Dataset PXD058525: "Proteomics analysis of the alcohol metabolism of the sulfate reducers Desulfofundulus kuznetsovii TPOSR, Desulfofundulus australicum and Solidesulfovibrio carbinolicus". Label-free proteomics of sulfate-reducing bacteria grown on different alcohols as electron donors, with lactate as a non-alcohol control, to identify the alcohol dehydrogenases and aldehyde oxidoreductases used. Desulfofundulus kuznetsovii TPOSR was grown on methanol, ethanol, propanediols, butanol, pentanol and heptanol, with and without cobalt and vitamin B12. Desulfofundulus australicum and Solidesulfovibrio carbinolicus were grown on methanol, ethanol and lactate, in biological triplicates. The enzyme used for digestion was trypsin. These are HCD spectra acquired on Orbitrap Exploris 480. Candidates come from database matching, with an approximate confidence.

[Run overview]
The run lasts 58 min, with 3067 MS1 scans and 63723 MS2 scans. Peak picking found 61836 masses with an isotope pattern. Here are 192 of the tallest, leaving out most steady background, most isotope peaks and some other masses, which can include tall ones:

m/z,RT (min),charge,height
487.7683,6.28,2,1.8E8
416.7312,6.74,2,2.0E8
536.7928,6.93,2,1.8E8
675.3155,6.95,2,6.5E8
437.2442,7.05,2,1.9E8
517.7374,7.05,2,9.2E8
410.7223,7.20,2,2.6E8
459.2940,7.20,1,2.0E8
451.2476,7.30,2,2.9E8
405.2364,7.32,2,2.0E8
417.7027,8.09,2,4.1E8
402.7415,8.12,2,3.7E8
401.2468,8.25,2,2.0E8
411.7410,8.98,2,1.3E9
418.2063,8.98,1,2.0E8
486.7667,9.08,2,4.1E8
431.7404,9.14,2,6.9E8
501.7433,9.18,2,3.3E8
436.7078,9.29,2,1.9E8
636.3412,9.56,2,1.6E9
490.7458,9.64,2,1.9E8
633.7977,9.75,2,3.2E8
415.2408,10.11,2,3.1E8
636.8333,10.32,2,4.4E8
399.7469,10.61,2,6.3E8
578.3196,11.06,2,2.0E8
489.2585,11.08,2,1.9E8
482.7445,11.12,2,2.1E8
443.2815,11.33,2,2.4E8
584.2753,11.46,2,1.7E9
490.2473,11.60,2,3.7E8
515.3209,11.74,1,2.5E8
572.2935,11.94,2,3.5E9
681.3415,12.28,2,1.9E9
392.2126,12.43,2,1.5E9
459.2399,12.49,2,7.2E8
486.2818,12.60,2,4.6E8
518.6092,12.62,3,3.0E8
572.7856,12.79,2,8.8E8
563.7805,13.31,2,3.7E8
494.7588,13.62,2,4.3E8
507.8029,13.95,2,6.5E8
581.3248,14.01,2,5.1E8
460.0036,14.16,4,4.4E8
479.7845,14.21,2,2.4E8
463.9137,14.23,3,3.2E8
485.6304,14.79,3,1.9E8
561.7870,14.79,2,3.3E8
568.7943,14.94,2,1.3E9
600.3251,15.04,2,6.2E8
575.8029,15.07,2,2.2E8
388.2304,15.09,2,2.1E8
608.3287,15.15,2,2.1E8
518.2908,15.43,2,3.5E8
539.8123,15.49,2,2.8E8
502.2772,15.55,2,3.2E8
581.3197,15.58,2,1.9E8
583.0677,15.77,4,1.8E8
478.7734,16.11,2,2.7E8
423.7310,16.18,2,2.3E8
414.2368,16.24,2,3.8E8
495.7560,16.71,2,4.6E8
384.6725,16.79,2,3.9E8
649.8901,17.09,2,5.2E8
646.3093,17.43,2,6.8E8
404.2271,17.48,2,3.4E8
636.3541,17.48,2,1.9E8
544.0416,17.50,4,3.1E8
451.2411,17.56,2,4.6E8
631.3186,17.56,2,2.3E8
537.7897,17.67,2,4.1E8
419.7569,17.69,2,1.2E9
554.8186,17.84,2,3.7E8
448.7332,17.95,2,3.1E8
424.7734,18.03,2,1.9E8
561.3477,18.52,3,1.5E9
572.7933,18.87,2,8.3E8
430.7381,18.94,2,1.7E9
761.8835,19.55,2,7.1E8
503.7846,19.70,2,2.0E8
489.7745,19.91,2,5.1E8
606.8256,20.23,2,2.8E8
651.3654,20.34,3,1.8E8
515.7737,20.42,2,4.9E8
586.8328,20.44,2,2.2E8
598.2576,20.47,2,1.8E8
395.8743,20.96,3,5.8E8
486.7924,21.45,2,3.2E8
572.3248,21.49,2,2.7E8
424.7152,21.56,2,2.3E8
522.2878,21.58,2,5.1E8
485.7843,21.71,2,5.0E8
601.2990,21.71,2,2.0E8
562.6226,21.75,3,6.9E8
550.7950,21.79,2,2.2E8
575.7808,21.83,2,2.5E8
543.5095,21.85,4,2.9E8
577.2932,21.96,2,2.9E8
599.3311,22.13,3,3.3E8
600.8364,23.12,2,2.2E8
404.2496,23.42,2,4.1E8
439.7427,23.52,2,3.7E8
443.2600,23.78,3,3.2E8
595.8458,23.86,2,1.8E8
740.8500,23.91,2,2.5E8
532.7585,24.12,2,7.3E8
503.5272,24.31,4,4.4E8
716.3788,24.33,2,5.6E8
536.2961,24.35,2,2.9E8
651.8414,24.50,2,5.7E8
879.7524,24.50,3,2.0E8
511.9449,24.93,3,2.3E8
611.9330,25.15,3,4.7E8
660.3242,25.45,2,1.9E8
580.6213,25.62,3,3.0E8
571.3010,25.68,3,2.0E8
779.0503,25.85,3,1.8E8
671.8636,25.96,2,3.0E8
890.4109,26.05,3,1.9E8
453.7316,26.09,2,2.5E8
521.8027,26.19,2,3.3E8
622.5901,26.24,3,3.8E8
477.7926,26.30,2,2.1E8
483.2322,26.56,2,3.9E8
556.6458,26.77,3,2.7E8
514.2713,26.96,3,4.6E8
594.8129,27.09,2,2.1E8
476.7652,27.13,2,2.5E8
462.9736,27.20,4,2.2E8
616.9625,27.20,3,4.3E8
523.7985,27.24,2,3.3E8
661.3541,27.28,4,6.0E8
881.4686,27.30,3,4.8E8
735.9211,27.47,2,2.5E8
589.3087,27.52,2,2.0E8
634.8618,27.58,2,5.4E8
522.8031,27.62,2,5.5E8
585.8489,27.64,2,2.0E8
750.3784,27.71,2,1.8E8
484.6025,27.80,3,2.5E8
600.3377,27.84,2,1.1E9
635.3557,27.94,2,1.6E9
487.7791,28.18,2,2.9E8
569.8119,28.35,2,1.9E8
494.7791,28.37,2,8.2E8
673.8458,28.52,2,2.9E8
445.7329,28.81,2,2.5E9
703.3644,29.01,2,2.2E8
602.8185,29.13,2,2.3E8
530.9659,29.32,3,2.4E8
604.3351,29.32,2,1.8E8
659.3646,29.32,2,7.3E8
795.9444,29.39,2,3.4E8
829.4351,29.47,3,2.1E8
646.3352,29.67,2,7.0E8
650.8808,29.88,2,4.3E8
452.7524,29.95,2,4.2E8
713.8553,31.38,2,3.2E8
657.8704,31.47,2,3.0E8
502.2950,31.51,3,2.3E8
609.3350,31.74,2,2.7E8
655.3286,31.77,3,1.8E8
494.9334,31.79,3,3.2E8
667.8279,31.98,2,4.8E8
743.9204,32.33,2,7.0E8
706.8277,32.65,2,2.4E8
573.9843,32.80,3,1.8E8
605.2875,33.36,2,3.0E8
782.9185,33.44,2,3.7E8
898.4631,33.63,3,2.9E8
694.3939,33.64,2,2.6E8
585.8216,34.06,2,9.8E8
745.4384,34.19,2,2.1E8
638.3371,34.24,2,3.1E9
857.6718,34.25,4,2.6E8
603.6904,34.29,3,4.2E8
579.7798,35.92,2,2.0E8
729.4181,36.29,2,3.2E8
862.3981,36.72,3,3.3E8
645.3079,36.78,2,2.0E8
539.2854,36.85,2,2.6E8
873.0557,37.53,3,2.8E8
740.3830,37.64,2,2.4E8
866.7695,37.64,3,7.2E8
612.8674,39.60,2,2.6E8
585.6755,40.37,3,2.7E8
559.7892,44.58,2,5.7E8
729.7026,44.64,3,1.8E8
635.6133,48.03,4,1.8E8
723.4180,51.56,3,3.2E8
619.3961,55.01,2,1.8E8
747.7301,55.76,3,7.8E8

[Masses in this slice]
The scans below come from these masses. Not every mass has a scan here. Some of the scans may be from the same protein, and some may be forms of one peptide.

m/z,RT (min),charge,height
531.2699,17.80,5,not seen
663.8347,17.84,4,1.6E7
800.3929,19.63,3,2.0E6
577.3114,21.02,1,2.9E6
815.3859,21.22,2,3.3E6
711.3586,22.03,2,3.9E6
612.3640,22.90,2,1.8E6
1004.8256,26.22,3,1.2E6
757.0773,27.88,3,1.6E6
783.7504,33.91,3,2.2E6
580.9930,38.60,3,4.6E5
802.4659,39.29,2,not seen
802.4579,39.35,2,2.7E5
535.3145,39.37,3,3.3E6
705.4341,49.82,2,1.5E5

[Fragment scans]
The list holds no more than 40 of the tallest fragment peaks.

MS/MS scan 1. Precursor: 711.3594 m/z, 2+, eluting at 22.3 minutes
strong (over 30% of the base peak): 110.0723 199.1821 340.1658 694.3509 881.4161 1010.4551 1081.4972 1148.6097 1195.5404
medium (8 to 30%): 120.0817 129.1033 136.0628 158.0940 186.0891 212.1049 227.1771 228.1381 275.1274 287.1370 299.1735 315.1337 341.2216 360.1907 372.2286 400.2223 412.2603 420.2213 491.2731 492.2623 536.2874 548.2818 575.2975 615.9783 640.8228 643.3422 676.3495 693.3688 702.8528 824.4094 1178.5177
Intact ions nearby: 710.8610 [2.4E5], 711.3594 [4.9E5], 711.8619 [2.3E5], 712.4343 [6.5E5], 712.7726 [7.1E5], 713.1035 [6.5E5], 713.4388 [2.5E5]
Annotation: [(420.2213, "y4+"), (548.2818, "y5+"), (881.4161, "y8+"), (1010.4551, "y9+"), (1081.4972, "y10+"), (1195.5404, "y11+"), (227.1771, "b2+"), (341.2216, "b3+"), (412.2603, "b4+"), (158.0940, "y1-NH3+"), (1178.5177, "y11-NH3+"), (199.1821, "a2+"), (702.8528, "p-NH3++"), (186.0891, "internal-NA"), (287.1370, "internal-QAS"), (299.1735, "internal-INA"), (315.1337, "internal-NAE"), (120.0817, "F immonium")]
Best candidate: IINAEGEFQASSR (prob. 99%)
Source protein: Band 7 domain-containing protein (C3Y92_00050, A0A4P6HWR8, Solidesulfovibrio carbinolicus)

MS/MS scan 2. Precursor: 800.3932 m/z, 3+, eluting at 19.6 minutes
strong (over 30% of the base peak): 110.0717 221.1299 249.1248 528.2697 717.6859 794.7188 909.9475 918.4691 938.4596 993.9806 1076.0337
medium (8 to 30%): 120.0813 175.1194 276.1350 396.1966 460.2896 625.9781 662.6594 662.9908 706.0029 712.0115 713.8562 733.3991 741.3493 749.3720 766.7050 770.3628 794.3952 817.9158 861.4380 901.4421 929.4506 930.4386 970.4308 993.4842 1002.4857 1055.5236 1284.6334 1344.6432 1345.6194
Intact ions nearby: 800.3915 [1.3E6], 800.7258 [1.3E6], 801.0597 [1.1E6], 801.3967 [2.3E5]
Annotation: [(175.1194, "y1+"), (460.2896, "y4+"), (861.4380, "y8+"), (918.4691, "y9+"), (1055.5236, "y10+"), (528.2697, "y10++"), (1284.6334, "y13+"), (713.8562, "y15++"), (749.3720, "y16++"), (817.9158, "y17++"), (909.9475, "y19++"), (938.4596, "y20++"), (1002.4857, "y21++"), (1076.0337, "y22++"), (717.6859, "y22+++"), (766.7050, "y23+++"), (249.1248, "b2+"), (396.1966, "b3+"), (1344.6432, "b14+"), (741.3493, "b15++"), (970.4308, "b20++"), (901.4421, "y9-NH3+"), (929.4506, "y20-H2O++"), (993.4842, "y21-H2O++"), (993.9806, "y21-NH3++"), (221.1299, "a2+"), (794.3952, "p-H2O+++"), (794.7188, "p-NH3+++"), (276.1350, "internal-FQ"), (110.0717, "H immonium"), (120.0813, "F immonium")]
Best candidate: TFFQGPSHAAAGTAHGQSADLTAR (prob. 99%)
Source protein: Band 7 domain-containing protein (C3Y92_00050, A0A4P6HWR8, Solidesulfovibrio carbinolicus)

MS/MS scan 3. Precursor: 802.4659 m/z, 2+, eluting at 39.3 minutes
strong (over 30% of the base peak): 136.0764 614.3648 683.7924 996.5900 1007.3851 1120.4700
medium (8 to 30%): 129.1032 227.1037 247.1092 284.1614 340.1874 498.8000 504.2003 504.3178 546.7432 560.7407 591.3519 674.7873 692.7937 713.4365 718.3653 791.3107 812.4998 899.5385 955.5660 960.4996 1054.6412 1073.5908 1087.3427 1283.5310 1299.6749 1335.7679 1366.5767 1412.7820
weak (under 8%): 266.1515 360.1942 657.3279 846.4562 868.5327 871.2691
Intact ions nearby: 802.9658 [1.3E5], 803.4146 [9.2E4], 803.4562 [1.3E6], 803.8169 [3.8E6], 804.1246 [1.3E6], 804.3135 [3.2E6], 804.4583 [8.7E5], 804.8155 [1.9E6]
Annotation: [(868.5327, "y8+"), (955.5660, "y9+"), (1054.6412, "y10+")]
Best candidate: LALDHVSPDLAALLR (prob. 60%)
Source protein: Anti-anti-sigma factor (C3Y92_01655, A0A4P6HI31, Solidesulfovibrio carbinolicus), if the peptide is right
Probably mixed in: INKPGGVYMLPELPSVVPGALTR (3+, m/z 803.46): y6+ 614.3648, y8+ 812.4998, b9+ 960.4996, y10+ 996.5900, b12+ 1299.6749, y13+ 1335.7679

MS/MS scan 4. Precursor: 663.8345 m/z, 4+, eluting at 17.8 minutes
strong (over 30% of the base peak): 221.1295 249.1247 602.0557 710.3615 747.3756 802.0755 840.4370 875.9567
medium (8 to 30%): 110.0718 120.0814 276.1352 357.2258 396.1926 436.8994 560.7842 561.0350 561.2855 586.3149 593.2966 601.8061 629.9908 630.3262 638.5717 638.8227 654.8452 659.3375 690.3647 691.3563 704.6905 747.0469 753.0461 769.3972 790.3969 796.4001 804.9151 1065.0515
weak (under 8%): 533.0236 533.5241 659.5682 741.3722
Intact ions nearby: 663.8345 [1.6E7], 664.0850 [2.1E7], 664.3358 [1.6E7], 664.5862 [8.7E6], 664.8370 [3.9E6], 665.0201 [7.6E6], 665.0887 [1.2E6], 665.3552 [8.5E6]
Against scan 2, this peptide measures about 253.15 Da heavier. Recurring here: that scan's b2+ and b3+. Shifted by that mass, divided by the ion's charge: scan 2's y10++ to 654.8452 (y12++ here), y15++ to 840.4370 (y17++ here), y16++ to 875.9567 (y18++ here), y20++ to 1065.0515 (y22++ here), y22+++ to 802.0755 (y24+++ here).
Annotation: [(357.2258, "y6++"), (586.3149, "y11++"), (654.8452, "y12++"), (436.8994, "y12+++"), (690.3647, "y13++"), (769.3972, "y15++"), (804.9151, "y16++"), (840.4370, "y17++"), (875.9567, "y18++"), (629.9908, "y19+++"), (691.3563, "y21+++"), (1065.0515, "y22++"), (710.3615, "y22+++"), (753.0461, "y23+++"), (802.0755, "y24+++"), (601.8061, "y24++++"), (638.5717, "y25++++"), (249.1247, "b2+"), (396.1926, "b3+"), (796.4001, "y16-NH3++"), (221.1295, "a2+"), (659.3375, "p-H2O++++"), (276.1352, "internal-FQ"), (110.0718, "H immonium"), (120.0814, "F immonium"), (602.0557, "y24++++ isotope"), (630.3262, "y19+++ isotope"), (638.8227, "y25++++ isotope")]
Best candidate: TFFQGPSHAAAGTAHGQSADLTARPR (prob. 99%)
Source protein: Band 7 domain-containing protein (C3Y92_00050, A0A4P6HWR8, Solidesulfovibrio carbinolicus)

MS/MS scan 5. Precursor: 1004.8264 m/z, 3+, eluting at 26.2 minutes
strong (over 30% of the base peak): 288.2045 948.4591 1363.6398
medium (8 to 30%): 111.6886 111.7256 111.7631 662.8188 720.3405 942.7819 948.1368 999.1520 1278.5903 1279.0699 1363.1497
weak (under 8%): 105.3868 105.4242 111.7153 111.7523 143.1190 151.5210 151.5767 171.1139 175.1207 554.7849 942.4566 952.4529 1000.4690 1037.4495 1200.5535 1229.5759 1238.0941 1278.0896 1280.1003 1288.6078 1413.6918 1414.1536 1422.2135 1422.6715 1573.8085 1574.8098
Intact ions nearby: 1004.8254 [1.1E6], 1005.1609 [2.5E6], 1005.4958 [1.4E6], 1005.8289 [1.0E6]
Annotation: [(175.1207, "y1+"), (288.2045, "y2+"), (952.4529, "y8+"), (554.7849, "y9++"), (662.8188, "y11++"), (720.3405, "y12++"), (171.1139, "b2+"), (1573.8085, "b17+"), (1363.1497, "b27++"), (1200.5535, "y22-NH3++"), (143.1190, "a2+"), (999.1520, "p-NH3+++"), (1574.8098, "b17+ isotope")]
Best candidate: AVPGLTGPASAPERPGDDTDRSPAMYDIR (prob. 90%)
Source protein: Anti-anti-sigma factor (C3Y92_01655, A0A4P6HI31, Solidesulfovibrio carbinolicus)

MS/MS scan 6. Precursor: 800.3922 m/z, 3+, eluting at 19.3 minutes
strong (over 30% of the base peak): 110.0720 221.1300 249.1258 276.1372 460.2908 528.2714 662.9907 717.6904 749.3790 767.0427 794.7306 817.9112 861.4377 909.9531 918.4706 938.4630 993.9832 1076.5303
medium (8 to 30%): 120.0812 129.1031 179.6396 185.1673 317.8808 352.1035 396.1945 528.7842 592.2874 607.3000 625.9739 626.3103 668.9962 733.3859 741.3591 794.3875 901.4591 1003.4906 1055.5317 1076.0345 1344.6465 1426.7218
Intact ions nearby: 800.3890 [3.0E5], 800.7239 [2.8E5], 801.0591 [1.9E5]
Same precursor as scan 2 and at about the same time. Recurring here: that scan's y10+, y10++, y16++, y17++, y19++, y20++, y22++ and y22+++.
Annotation: [(460.2908, "y4+"), (733.3859, "y7+"), (918.4706, "y9+"), (1055.5317, "y10+"), (528.2714, "y10++"), (1426.7218, "y15+"), (749.3790, "y16++"), (817.9112, "y17++"), (909.9531, "y19++"), (938.4630, "y20++"), (1076.0345, "y22++"), (717.6904, "y22+++"), (249.1258, "b2+"), (396.1945, "b3+"), (1344.6465, "b14+"), (741.3591, "b15++"), (993.9832, "y21-NH3++"), (221.1300, "a2+"), (794.3875, "p-H2O+++"), (276.1372, "internal-FQ"), (110.0720, "H immonium"), (120.0812, "F immonium")]
Best candidate: TFFQGPSHAAAGTAHGQSADLTAR (prob. 99%)
Source protein: Band 7 domain-containing protein (C3Y92_00050, A0A4P6HWR8, Solidesulfovibrio carbinolicus)

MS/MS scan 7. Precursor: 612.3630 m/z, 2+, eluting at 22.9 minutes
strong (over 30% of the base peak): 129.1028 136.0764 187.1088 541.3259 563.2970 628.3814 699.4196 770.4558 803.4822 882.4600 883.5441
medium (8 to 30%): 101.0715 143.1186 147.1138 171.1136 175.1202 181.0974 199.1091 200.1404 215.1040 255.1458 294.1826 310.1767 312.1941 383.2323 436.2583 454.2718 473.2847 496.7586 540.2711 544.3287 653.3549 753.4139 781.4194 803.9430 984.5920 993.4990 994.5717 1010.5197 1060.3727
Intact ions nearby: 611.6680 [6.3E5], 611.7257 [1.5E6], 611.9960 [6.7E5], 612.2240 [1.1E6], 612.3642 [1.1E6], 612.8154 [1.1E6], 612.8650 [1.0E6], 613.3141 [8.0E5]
Annotation: [(175.1202, "y1+"), (628.3814, "y6+"), (699.4196, "y7+"), (770.4558, "y8+"), (883.5441, "y9+"), (984.5920, "y10+"), (541.3259, "y11++"), (454.2718, "b5+"), (436.2583, "b5-H2O+"), (294.1826, "internal-PTL-H2O"), (312.1941, "internal-PTL"), (383.2323, "internal-APTL")]
Best candidate: AAPTLAAPTVVGR (prob. 99%)
Source protein: Transglutaminase (C3Y92_18325, A0A4P6HP77, Solidesulfovibrio carbinolicus)
Probably mixed in: DVQTQLTEYK (2+, m/z 612.82): y1+ 147.1138, b2+ 215.1040, y2+ 310.1767, y4+ 540.2711, y5+ 653.3549, y6+ 781.4194, y7+ 882.4600, y8+ 1010.5197

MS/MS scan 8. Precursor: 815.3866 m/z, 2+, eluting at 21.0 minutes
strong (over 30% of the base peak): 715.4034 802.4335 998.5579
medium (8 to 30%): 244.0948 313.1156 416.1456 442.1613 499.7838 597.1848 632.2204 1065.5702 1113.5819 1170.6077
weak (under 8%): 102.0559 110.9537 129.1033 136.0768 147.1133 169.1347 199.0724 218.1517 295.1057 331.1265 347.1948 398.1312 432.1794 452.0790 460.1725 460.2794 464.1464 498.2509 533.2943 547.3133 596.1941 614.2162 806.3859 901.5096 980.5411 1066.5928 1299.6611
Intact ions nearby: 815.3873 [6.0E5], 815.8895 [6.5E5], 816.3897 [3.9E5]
Annotation: [(147.1133, "y1+"), (218.1517, "y2+"), (347.1948, "y3+"), (460.2794, "y4+"), (547.3133, "y5+"), (715.4034, "y7+"), (802.4335, "y8+"), (901.5096, "y9+"), (998.5579, "y10+"), (499.7838, "y10++"), (1113.5819, "y11+"), (1170.6077, "y12+"), (1299.6611, "y13+"), (331.1265, "b3+"), (460.1725, "b4+"), (632.2204, "b6+"), (129.1033, "y1-H2O+"), (980.5411, "y10-H2O+"), (199.0724, "b2-H2O+"), (313.1156, "b3-H2O+"), (442.1613, "b4-H2O+"), (614.2162, "b6-H2O+"), (102.0559, "a1+"), (806.3859, "p-H2O++"), (244.0948, "internal-NE"), (416.1456, "internal-NEGD")]
Best candidate: ESNEGDPVSPASLEAK (prob. 99%)
Source protein: Band 7 domain-containing protein (C3Y92_00050, A0A4P6HWR8, Solidesulfovibrio carbinolicus)

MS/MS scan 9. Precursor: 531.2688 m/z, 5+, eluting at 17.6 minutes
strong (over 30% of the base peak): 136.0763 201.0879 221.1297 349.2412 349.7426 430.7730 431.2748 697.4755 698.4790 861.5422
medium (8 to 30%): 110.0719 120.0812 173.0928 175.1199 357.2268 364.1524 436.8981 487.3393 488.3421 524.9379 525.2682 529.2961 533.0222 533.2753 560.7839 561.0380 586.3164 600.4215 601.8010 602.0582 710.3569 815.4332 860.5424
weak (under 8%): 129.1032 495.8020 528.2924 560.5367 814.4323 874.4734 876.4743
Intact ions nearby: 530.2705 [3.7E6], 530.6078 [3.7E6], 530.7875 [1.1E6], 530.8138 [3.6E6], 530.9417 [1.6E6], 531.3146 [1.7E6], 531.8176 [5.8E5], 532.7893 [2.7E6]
Same neutral mass as scan 4, at another charge and at about the same time. The peaks in common include that scan's y6++, y11++, y12+++ and y22+++.
Annotation: [(175.1199, "y1+"), (357.2268, "y6++"), (586.3164, "y11++"), (436.8981, "y12+++"), (710.3569, "y22+++"), (221.1297, "a2+"), (110.0719, "H immonium"), (120.0812, "F immonium")]
Best candidate: TFFQGPSHAAAGTAHGQSADLTARPR (prob. 60%)
Source protein: Band 7 domain-containing protein (C3Y92_00050, A0A4P6HWR8, Solidesulfovibrio carbinolicus), if the peptide is right
Probably mixed in: AEYPLAIKR (2+, m/z 530.81): b2+ 201.0879, b3+ 364.1524, y4+ 487.3393, y5+ 600.4215, y6+ 697.4755, y7+ 860.5424

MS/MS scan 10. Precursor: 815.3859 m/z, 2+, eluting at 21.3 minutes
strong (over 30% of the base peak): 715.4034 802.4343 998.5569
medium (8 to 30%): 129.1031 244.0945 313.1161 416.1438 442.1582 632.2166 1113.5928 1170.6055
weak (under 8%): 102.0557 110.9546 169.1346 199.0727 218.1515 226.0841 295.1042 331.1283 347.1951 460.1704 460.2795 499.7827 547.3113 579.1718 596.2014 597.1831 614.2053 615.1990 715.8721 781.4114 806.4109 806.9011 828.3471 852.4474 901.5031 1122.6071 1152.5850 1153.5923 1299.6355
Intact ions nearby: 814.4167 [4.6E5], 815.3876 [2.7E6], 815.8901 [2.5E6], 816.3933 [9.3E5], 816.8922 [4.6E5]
Same precursor as scan 8 and at about the same time. Recurring here: scan 8's y5+, y7+, y8+, y9+, y10+, y10++, y11+ and y12+.
Annotation: [(218.1515, "y2+"), (347.1951, "y3+"), (460.2795, "y4+"), (547.3113, "y5+"), (715.4034, "y7+"), (802.4343, "y8+"), (901.5031, "y9+"), (998.5569, "y10+"), (499.7827, "y10++"), (1113.5928, "y11+"), (1170.6055, "y12+"), (331.1283, "b3+"), (460.1704, "b4+"), (632.2166, "b6+"), (828.3471, "b8+"), (129.1031, "y1-H2O+"), (1152.5850, "y12-H2O+"), (1153.5923, "y12-NH3+"), (199.0727, "b2-H2O+"), (313.1161, "b3-H2O+"), (442.1582, "b4-H2O+"), (614.2053, "b6-H2O+"), (615.1990, "b6-NH3+"), (102.0557, "a1+"), (226.0841, "internal-NE-H2O"), (244.0945, "internal-NE"), (416.1438, "internal-NEGD")]
Best candidate: ESNEGDPVSPASLEAK (prob. 99%)
Source protein: Band 7 domain-containing protein (C3Y92_00050, A0A4P6HWR8, Solidesulfovibrio carbinolicus)

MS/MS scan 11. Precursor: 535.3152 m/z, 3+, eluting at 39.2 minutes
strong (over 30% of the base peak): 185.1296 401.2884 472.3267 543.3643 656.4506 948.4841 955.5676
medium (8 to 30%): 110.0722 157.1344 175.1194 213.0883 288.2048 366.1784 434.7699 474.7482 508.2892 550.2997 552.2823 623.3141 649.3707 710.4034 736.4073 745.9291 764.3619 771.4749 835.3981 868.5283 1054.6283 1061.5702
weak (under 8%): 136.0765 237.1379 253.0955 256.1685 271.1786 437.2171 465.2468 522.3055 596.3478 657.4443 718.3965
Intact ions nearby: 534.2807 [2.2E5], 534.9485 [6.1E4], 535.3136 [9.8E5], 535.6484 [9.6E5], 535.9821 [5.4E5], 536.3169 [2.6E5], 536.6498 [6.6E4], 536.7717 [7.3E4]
Annotation: [(175.1194, "y1+"), (288.2048, "y2+"), (401.2884, "y3+"), (472.3267, "y4+"), (543.3643, "y5+"), (656.4506, "y6+"), (771.4749, "y7+"), (868.5283, "y8+"), (434.7699, "y8++"), (955.5676, "y9+"), (1054.6283, "y10+"), (596.3478, "y11++"), (710.4034, "y13++"), (745.9291, "y14++"), (185.1296, "b2+"), (550.2997, "b5+"), (649.3707, "b6+"), (736.4073, "b7+"), (948.4841, "b9+"), (474.7482, "b9++"), (1061.5702, "b10+"), (271.1786, "y2-NH3+"), (718.3965, "b7-H2O+"), (157.1344, "a2+"), (522.3055, "a5+"), (213.0883, "internal-PD"), (237.1379, "internal-HV"), (253.0955, "internal-DH"), (256.1685, "internal-LAA"), (366.1784, "internal-LDH"), (437.2171, "internal-ALDH"), (465.2468, "internal-LDHV"), (110.0722, "H immonium")]
Best candidate: LALDHVSPDLAALLR (prob. 99%)
Source protein: Anti-anti-sigma factor (C3Y92_01655, A0A4P6HI31, Solidesulfovibrio carbinolicus)

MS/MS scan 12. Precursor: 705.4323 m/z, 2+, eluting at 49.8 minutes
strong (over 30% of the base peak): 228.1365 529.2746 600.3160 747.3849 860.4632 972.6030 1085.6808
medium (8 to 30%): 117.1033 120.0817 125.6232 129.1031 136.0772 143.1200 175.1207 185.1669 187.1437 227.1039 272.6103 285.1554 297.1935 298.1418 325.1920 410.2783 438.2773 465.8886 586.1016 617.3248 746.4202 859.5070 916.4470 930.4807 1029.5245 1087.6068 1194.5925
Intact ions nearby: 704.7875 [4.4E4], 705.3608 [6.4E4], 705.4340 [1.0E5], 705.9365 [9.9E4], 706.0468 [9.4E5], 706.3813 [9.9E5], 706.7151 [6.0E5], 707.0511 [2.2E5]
Annotation: [(175.1207, "y1+"), (746.4202, "y6+"), (859.5070, "y7+"), (972.6030, "y8+"), (1085.6808, "y9+"), (325.1920, "b4+"), (438.2773, "b5+"), (297.1935, "a4+"), (410.2783, "a5+"), (120.0817, "F immonium")]
Best candidate: GPGLILLFPVIDR (prob. 90%)
Source protein: Band 7 domain-containing protein (C3Y92_00050, A0A4P6HWR8, Solidesulfovibrio carbinolicus)
Probably mixed in: VQPEAIEYVNLLFAPEAGR (3+, m/z 706.05): b2+ 228.1365, y5+ 529.2746, y6+ 600.3160, y7+ 747.3849, y10+ 1087.6068

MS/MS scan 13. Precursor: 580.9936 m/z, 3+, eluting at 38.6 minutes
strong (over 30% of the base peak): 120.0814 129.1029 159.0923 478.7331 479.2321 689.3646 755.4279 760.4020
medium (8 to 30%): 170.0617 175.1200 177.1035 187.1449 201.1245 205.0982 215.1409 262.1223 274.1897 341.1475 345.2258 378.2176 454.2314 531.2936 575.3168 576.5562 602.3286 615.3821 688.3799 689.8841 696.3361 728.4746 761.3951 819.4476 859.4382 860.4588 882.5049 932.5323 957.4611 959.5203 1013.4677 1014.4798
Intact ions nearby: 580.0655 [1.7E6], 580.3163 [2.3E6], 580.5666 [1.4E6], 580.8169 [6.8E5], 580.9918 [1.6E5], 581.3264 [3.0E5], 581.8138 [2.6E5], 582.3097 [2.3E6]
Annotation: [(175.1200, "y1+"), (345.2258, "y3+"), (531.2936, "y5+"), (602.3286, "y6+"), (689.3646, "y7+"), (760.4020, "y8+"), (215.1409, "b2+"), (882.5049, "b9+"), (187.1449, "a2+"), (575.3168, "p-NH3+++"), (341.1475, "internal-PAGD"), (454.2314, "internal-PAGDI")]
Best candidate: TILTPAGDIVASAADGLR (prob. 90%)
Source protein: Anti-anti-sigma factor (C3Y92_01655, A0A4P6HI31, Solidesulfovibrio carbinolicus)

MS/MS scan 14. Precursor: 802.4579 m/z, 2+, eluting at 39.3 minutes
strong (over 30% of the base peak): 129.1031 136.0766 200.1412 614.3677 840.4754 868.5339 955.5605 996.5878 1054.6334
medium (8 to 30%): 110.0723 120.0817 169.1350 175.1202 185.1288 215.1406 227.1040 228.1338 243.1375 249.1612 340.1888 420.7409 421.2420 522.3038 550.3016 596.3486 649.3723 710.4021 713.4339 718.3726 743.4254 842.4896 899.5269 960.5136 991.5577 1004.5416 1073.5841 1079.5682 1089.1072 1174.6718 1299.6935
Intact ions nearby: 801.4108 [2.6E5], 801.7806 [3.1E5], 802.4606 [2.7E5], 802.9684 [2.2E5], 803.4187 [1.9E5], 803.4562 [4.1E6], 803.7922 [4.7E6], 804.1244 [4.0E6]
The same neutral mass as scan 11, at another charge and at about the same time. Shared peaks include scan 11's b5+, b6+, y1+, y8+, y9+, y10+, y11++ and y13++.
Annotation: [(175.1202, "y1+"), (868.5339, "y8+"), (955.5605, "y9+"), (1054.6334, "y10+"), (596.3486, "y11++"), (710.4021, "y13++"), (185.1288, "b2+"), (550.3016, "b5+"), (649.3723, "b6+"), (1174.6718, "y11-NH3+"), (522.3038, "a5+"), (110.0723, "H immonium")]
Best candidate: LALDHVSPDLAALLR (prob. 90%)
Source protein: Anti-anti-sigma factor (C3Y92_01655, A0A4P6HI31, Solidesulfovibrio carbinolicus)
Probably mixed in: INKPGGVYMLPELPSVVPGALTR (3+, m/z 803.46): b2+ 228.1338, y6+ 614.3677, y7+ 713.4339, y10+ 996.5878, b10+ 1073.5841

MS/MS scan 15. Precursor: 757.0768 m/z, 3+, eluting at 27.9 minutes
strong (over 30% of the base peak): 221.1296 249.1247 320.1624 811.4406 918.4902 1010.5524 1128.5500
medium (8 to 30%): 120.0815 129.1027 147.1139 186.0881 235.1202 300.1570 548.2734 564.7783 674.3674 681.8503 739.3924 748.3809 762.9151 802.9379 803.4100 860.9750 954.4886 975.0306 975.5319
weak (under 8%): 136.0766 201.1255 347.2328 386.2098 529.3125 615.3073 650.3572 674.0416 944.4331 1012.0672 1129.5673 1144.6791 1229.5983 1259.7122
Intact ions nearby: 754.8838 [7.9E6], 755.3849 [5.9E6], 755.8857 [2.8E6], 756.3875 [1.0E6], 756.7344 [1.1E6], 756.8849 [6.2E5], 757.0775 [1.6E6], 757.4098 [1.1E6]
Annotation: [(147.1139, "y1+"), (347.2328, "y3+"), (1144.6791, "y10+"), (1259.7122, "y11+"), (762.9151, "y13++"), (811.4406, "y14++"), (860.9750, "y15++"), (918.4902, "y16++"), (975.0306, "y17++"), (650.3572, "y17+++"), (1010.5524, "y18++"), (674.0416, "y18+++"), (249.1247, "b2+"), (320.1624, "b3+"), (548.2734, "b5+"), (129.1027, "y1-H2O+"), (221.1296, "a2+"), (201.1255, "internal-SI"), (235.1202, "internal-PH"), (300.1570, "internal-ALD"), (120.0815, "F immonium"), (975.5319, "y17++ isotope")]
Best candidate: TFALDVPHQDVITRDNVSIK via the M+1 peak (prob. 99%)
Source protein: Band 7 domain-containing protein (C3Y92_00050, A0A4P6HWR8, Solidesulfovibrio carbinolicus)

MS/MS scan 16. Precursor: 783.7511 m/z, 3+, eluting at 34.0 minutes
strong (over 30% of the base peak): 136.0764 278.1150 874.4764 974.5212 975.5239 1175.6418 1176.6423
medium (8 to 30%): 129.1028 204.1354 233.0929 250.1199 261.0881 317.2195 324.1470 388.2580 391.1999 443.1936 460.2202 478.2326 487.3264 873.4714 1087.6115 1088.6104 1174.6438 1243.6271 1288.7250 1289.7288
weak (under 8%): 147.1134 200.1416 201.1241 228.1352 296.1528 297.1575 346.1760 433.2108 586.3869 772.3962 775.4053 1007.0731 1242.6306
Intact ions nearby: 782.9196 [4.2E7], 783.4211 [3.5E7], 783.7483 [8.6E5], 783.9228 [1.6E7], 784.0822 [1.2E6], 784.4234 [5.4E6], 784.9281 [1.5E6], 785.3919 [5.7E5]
Annotation: [(147.1134, "y1+"), (317.2195, "y3+"), (129.1028, "y1-H2O+"), (873.4714, "y16-H2O++")]
Best candidate: DKVNEQVQTILDAHTGPWGIK (prob. 60%)
Source protein: Band 7 domain-containing protein (C3Y92_00050, A0A4P6HWR8, Solidesulfovibrio carbinolicus), if the peptide is right
Probably mixed in: YNLSLTGDDVVALGK (2+, m/z 782.92): y2+ 204.1354, b2+ 278.1150, y4+ 388.2580, b3+ 391.1999, b4+ 478.2326, y5+ 487.3264, y10+ 974.5212

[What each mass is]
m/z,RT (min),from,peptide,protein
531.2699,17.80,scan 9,TFFQGPSHAAAGTAHGQSADLTARPR (uncertain),"Band 7 domain-containing protein (A0A4P6HWR8), if the peptide is right"
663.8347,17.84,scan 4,TFFQGPSHAAAGTAHGQSADLTARPR,Band 7 domain-containing protein (A0A4P6HWR8)
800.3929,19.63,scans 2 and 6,TFFQGPSHAAAGTAHGQSADLTAR,Band 7 domain-containing protein (A0A4P6HWR8)
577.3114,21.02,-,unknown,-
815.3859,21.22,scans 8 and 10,ESNEGDPVSPASLEAK,Band 7 domain-containing protein (A0A4P6HWR8)
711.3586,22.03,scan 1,IINAEGEFQASSR,Band 7 domain-containing protein (A0A4P6HWR8)
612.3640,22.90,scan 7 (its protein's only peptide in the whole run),AAPTLAAPTVVGR,Transglutaminase (A0A4P6HP77) (rests on one peptide)
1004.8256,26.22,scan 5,AVPGLTGPASAPERPGDDTDRSPAMYDIR,Anti-anti-sigma factor (A0A4P6HI31)
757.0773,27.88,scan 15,TFALDVPHQDVITRDNVSIK via the M+1 peak,Band 7 domain-containing protein (A0A4P6HWR8)
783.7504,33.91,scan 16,DKVNEQVQTILDAHTGPWGIK (uncertain),"Band 7 domain-containing protein (A0A4P6HWR8), if the peptide is right"
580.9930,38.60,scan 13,TILTPAGDIVASAADGLR,Anti-anti-sigma factor (A0A4P6HI31)
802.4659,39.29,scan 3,LALDHVSPDLAALLR (uncertain),"Anti-anti-sigma factor (A0A4P6HI31), if the peptide is right"
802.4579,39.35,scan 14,LALDHVSPDLAALLR,Anti-anti-sigma factor (A0A4P6HI31)
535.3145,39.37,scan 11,LALDHVSPDLAALLR,Anti-anti-sigma factor (A0A4P6HI31)
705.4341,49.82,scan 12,GPGLILLFPVIDR,Band 7 domain-containing protein (A0A4P6HWR8)

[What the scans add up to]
- Scans 1, 2, 4, 6, 8, 10, 12 and 15: 6 peptides of Band 7 domain-containing protein (C3Y92_00050, A0A4P6HWR8, Solidesulfovibrio carbinolicus). These scans cover residues 41-53, 61-80, 184-196 and 241-282 of its 286 residues. Scans 9 and 16 may belong here too.
- Scans 5, 11, 13 and 14: 3 peptides of Anti-anti-sigma factor (C3Y92_01655, A0A4P6HI31, Solidesulfovibrio carbinolicus). These scans cover residues 135-163, 169-186 and 232-246 of its 259 residues. Scan 3 may belong here too.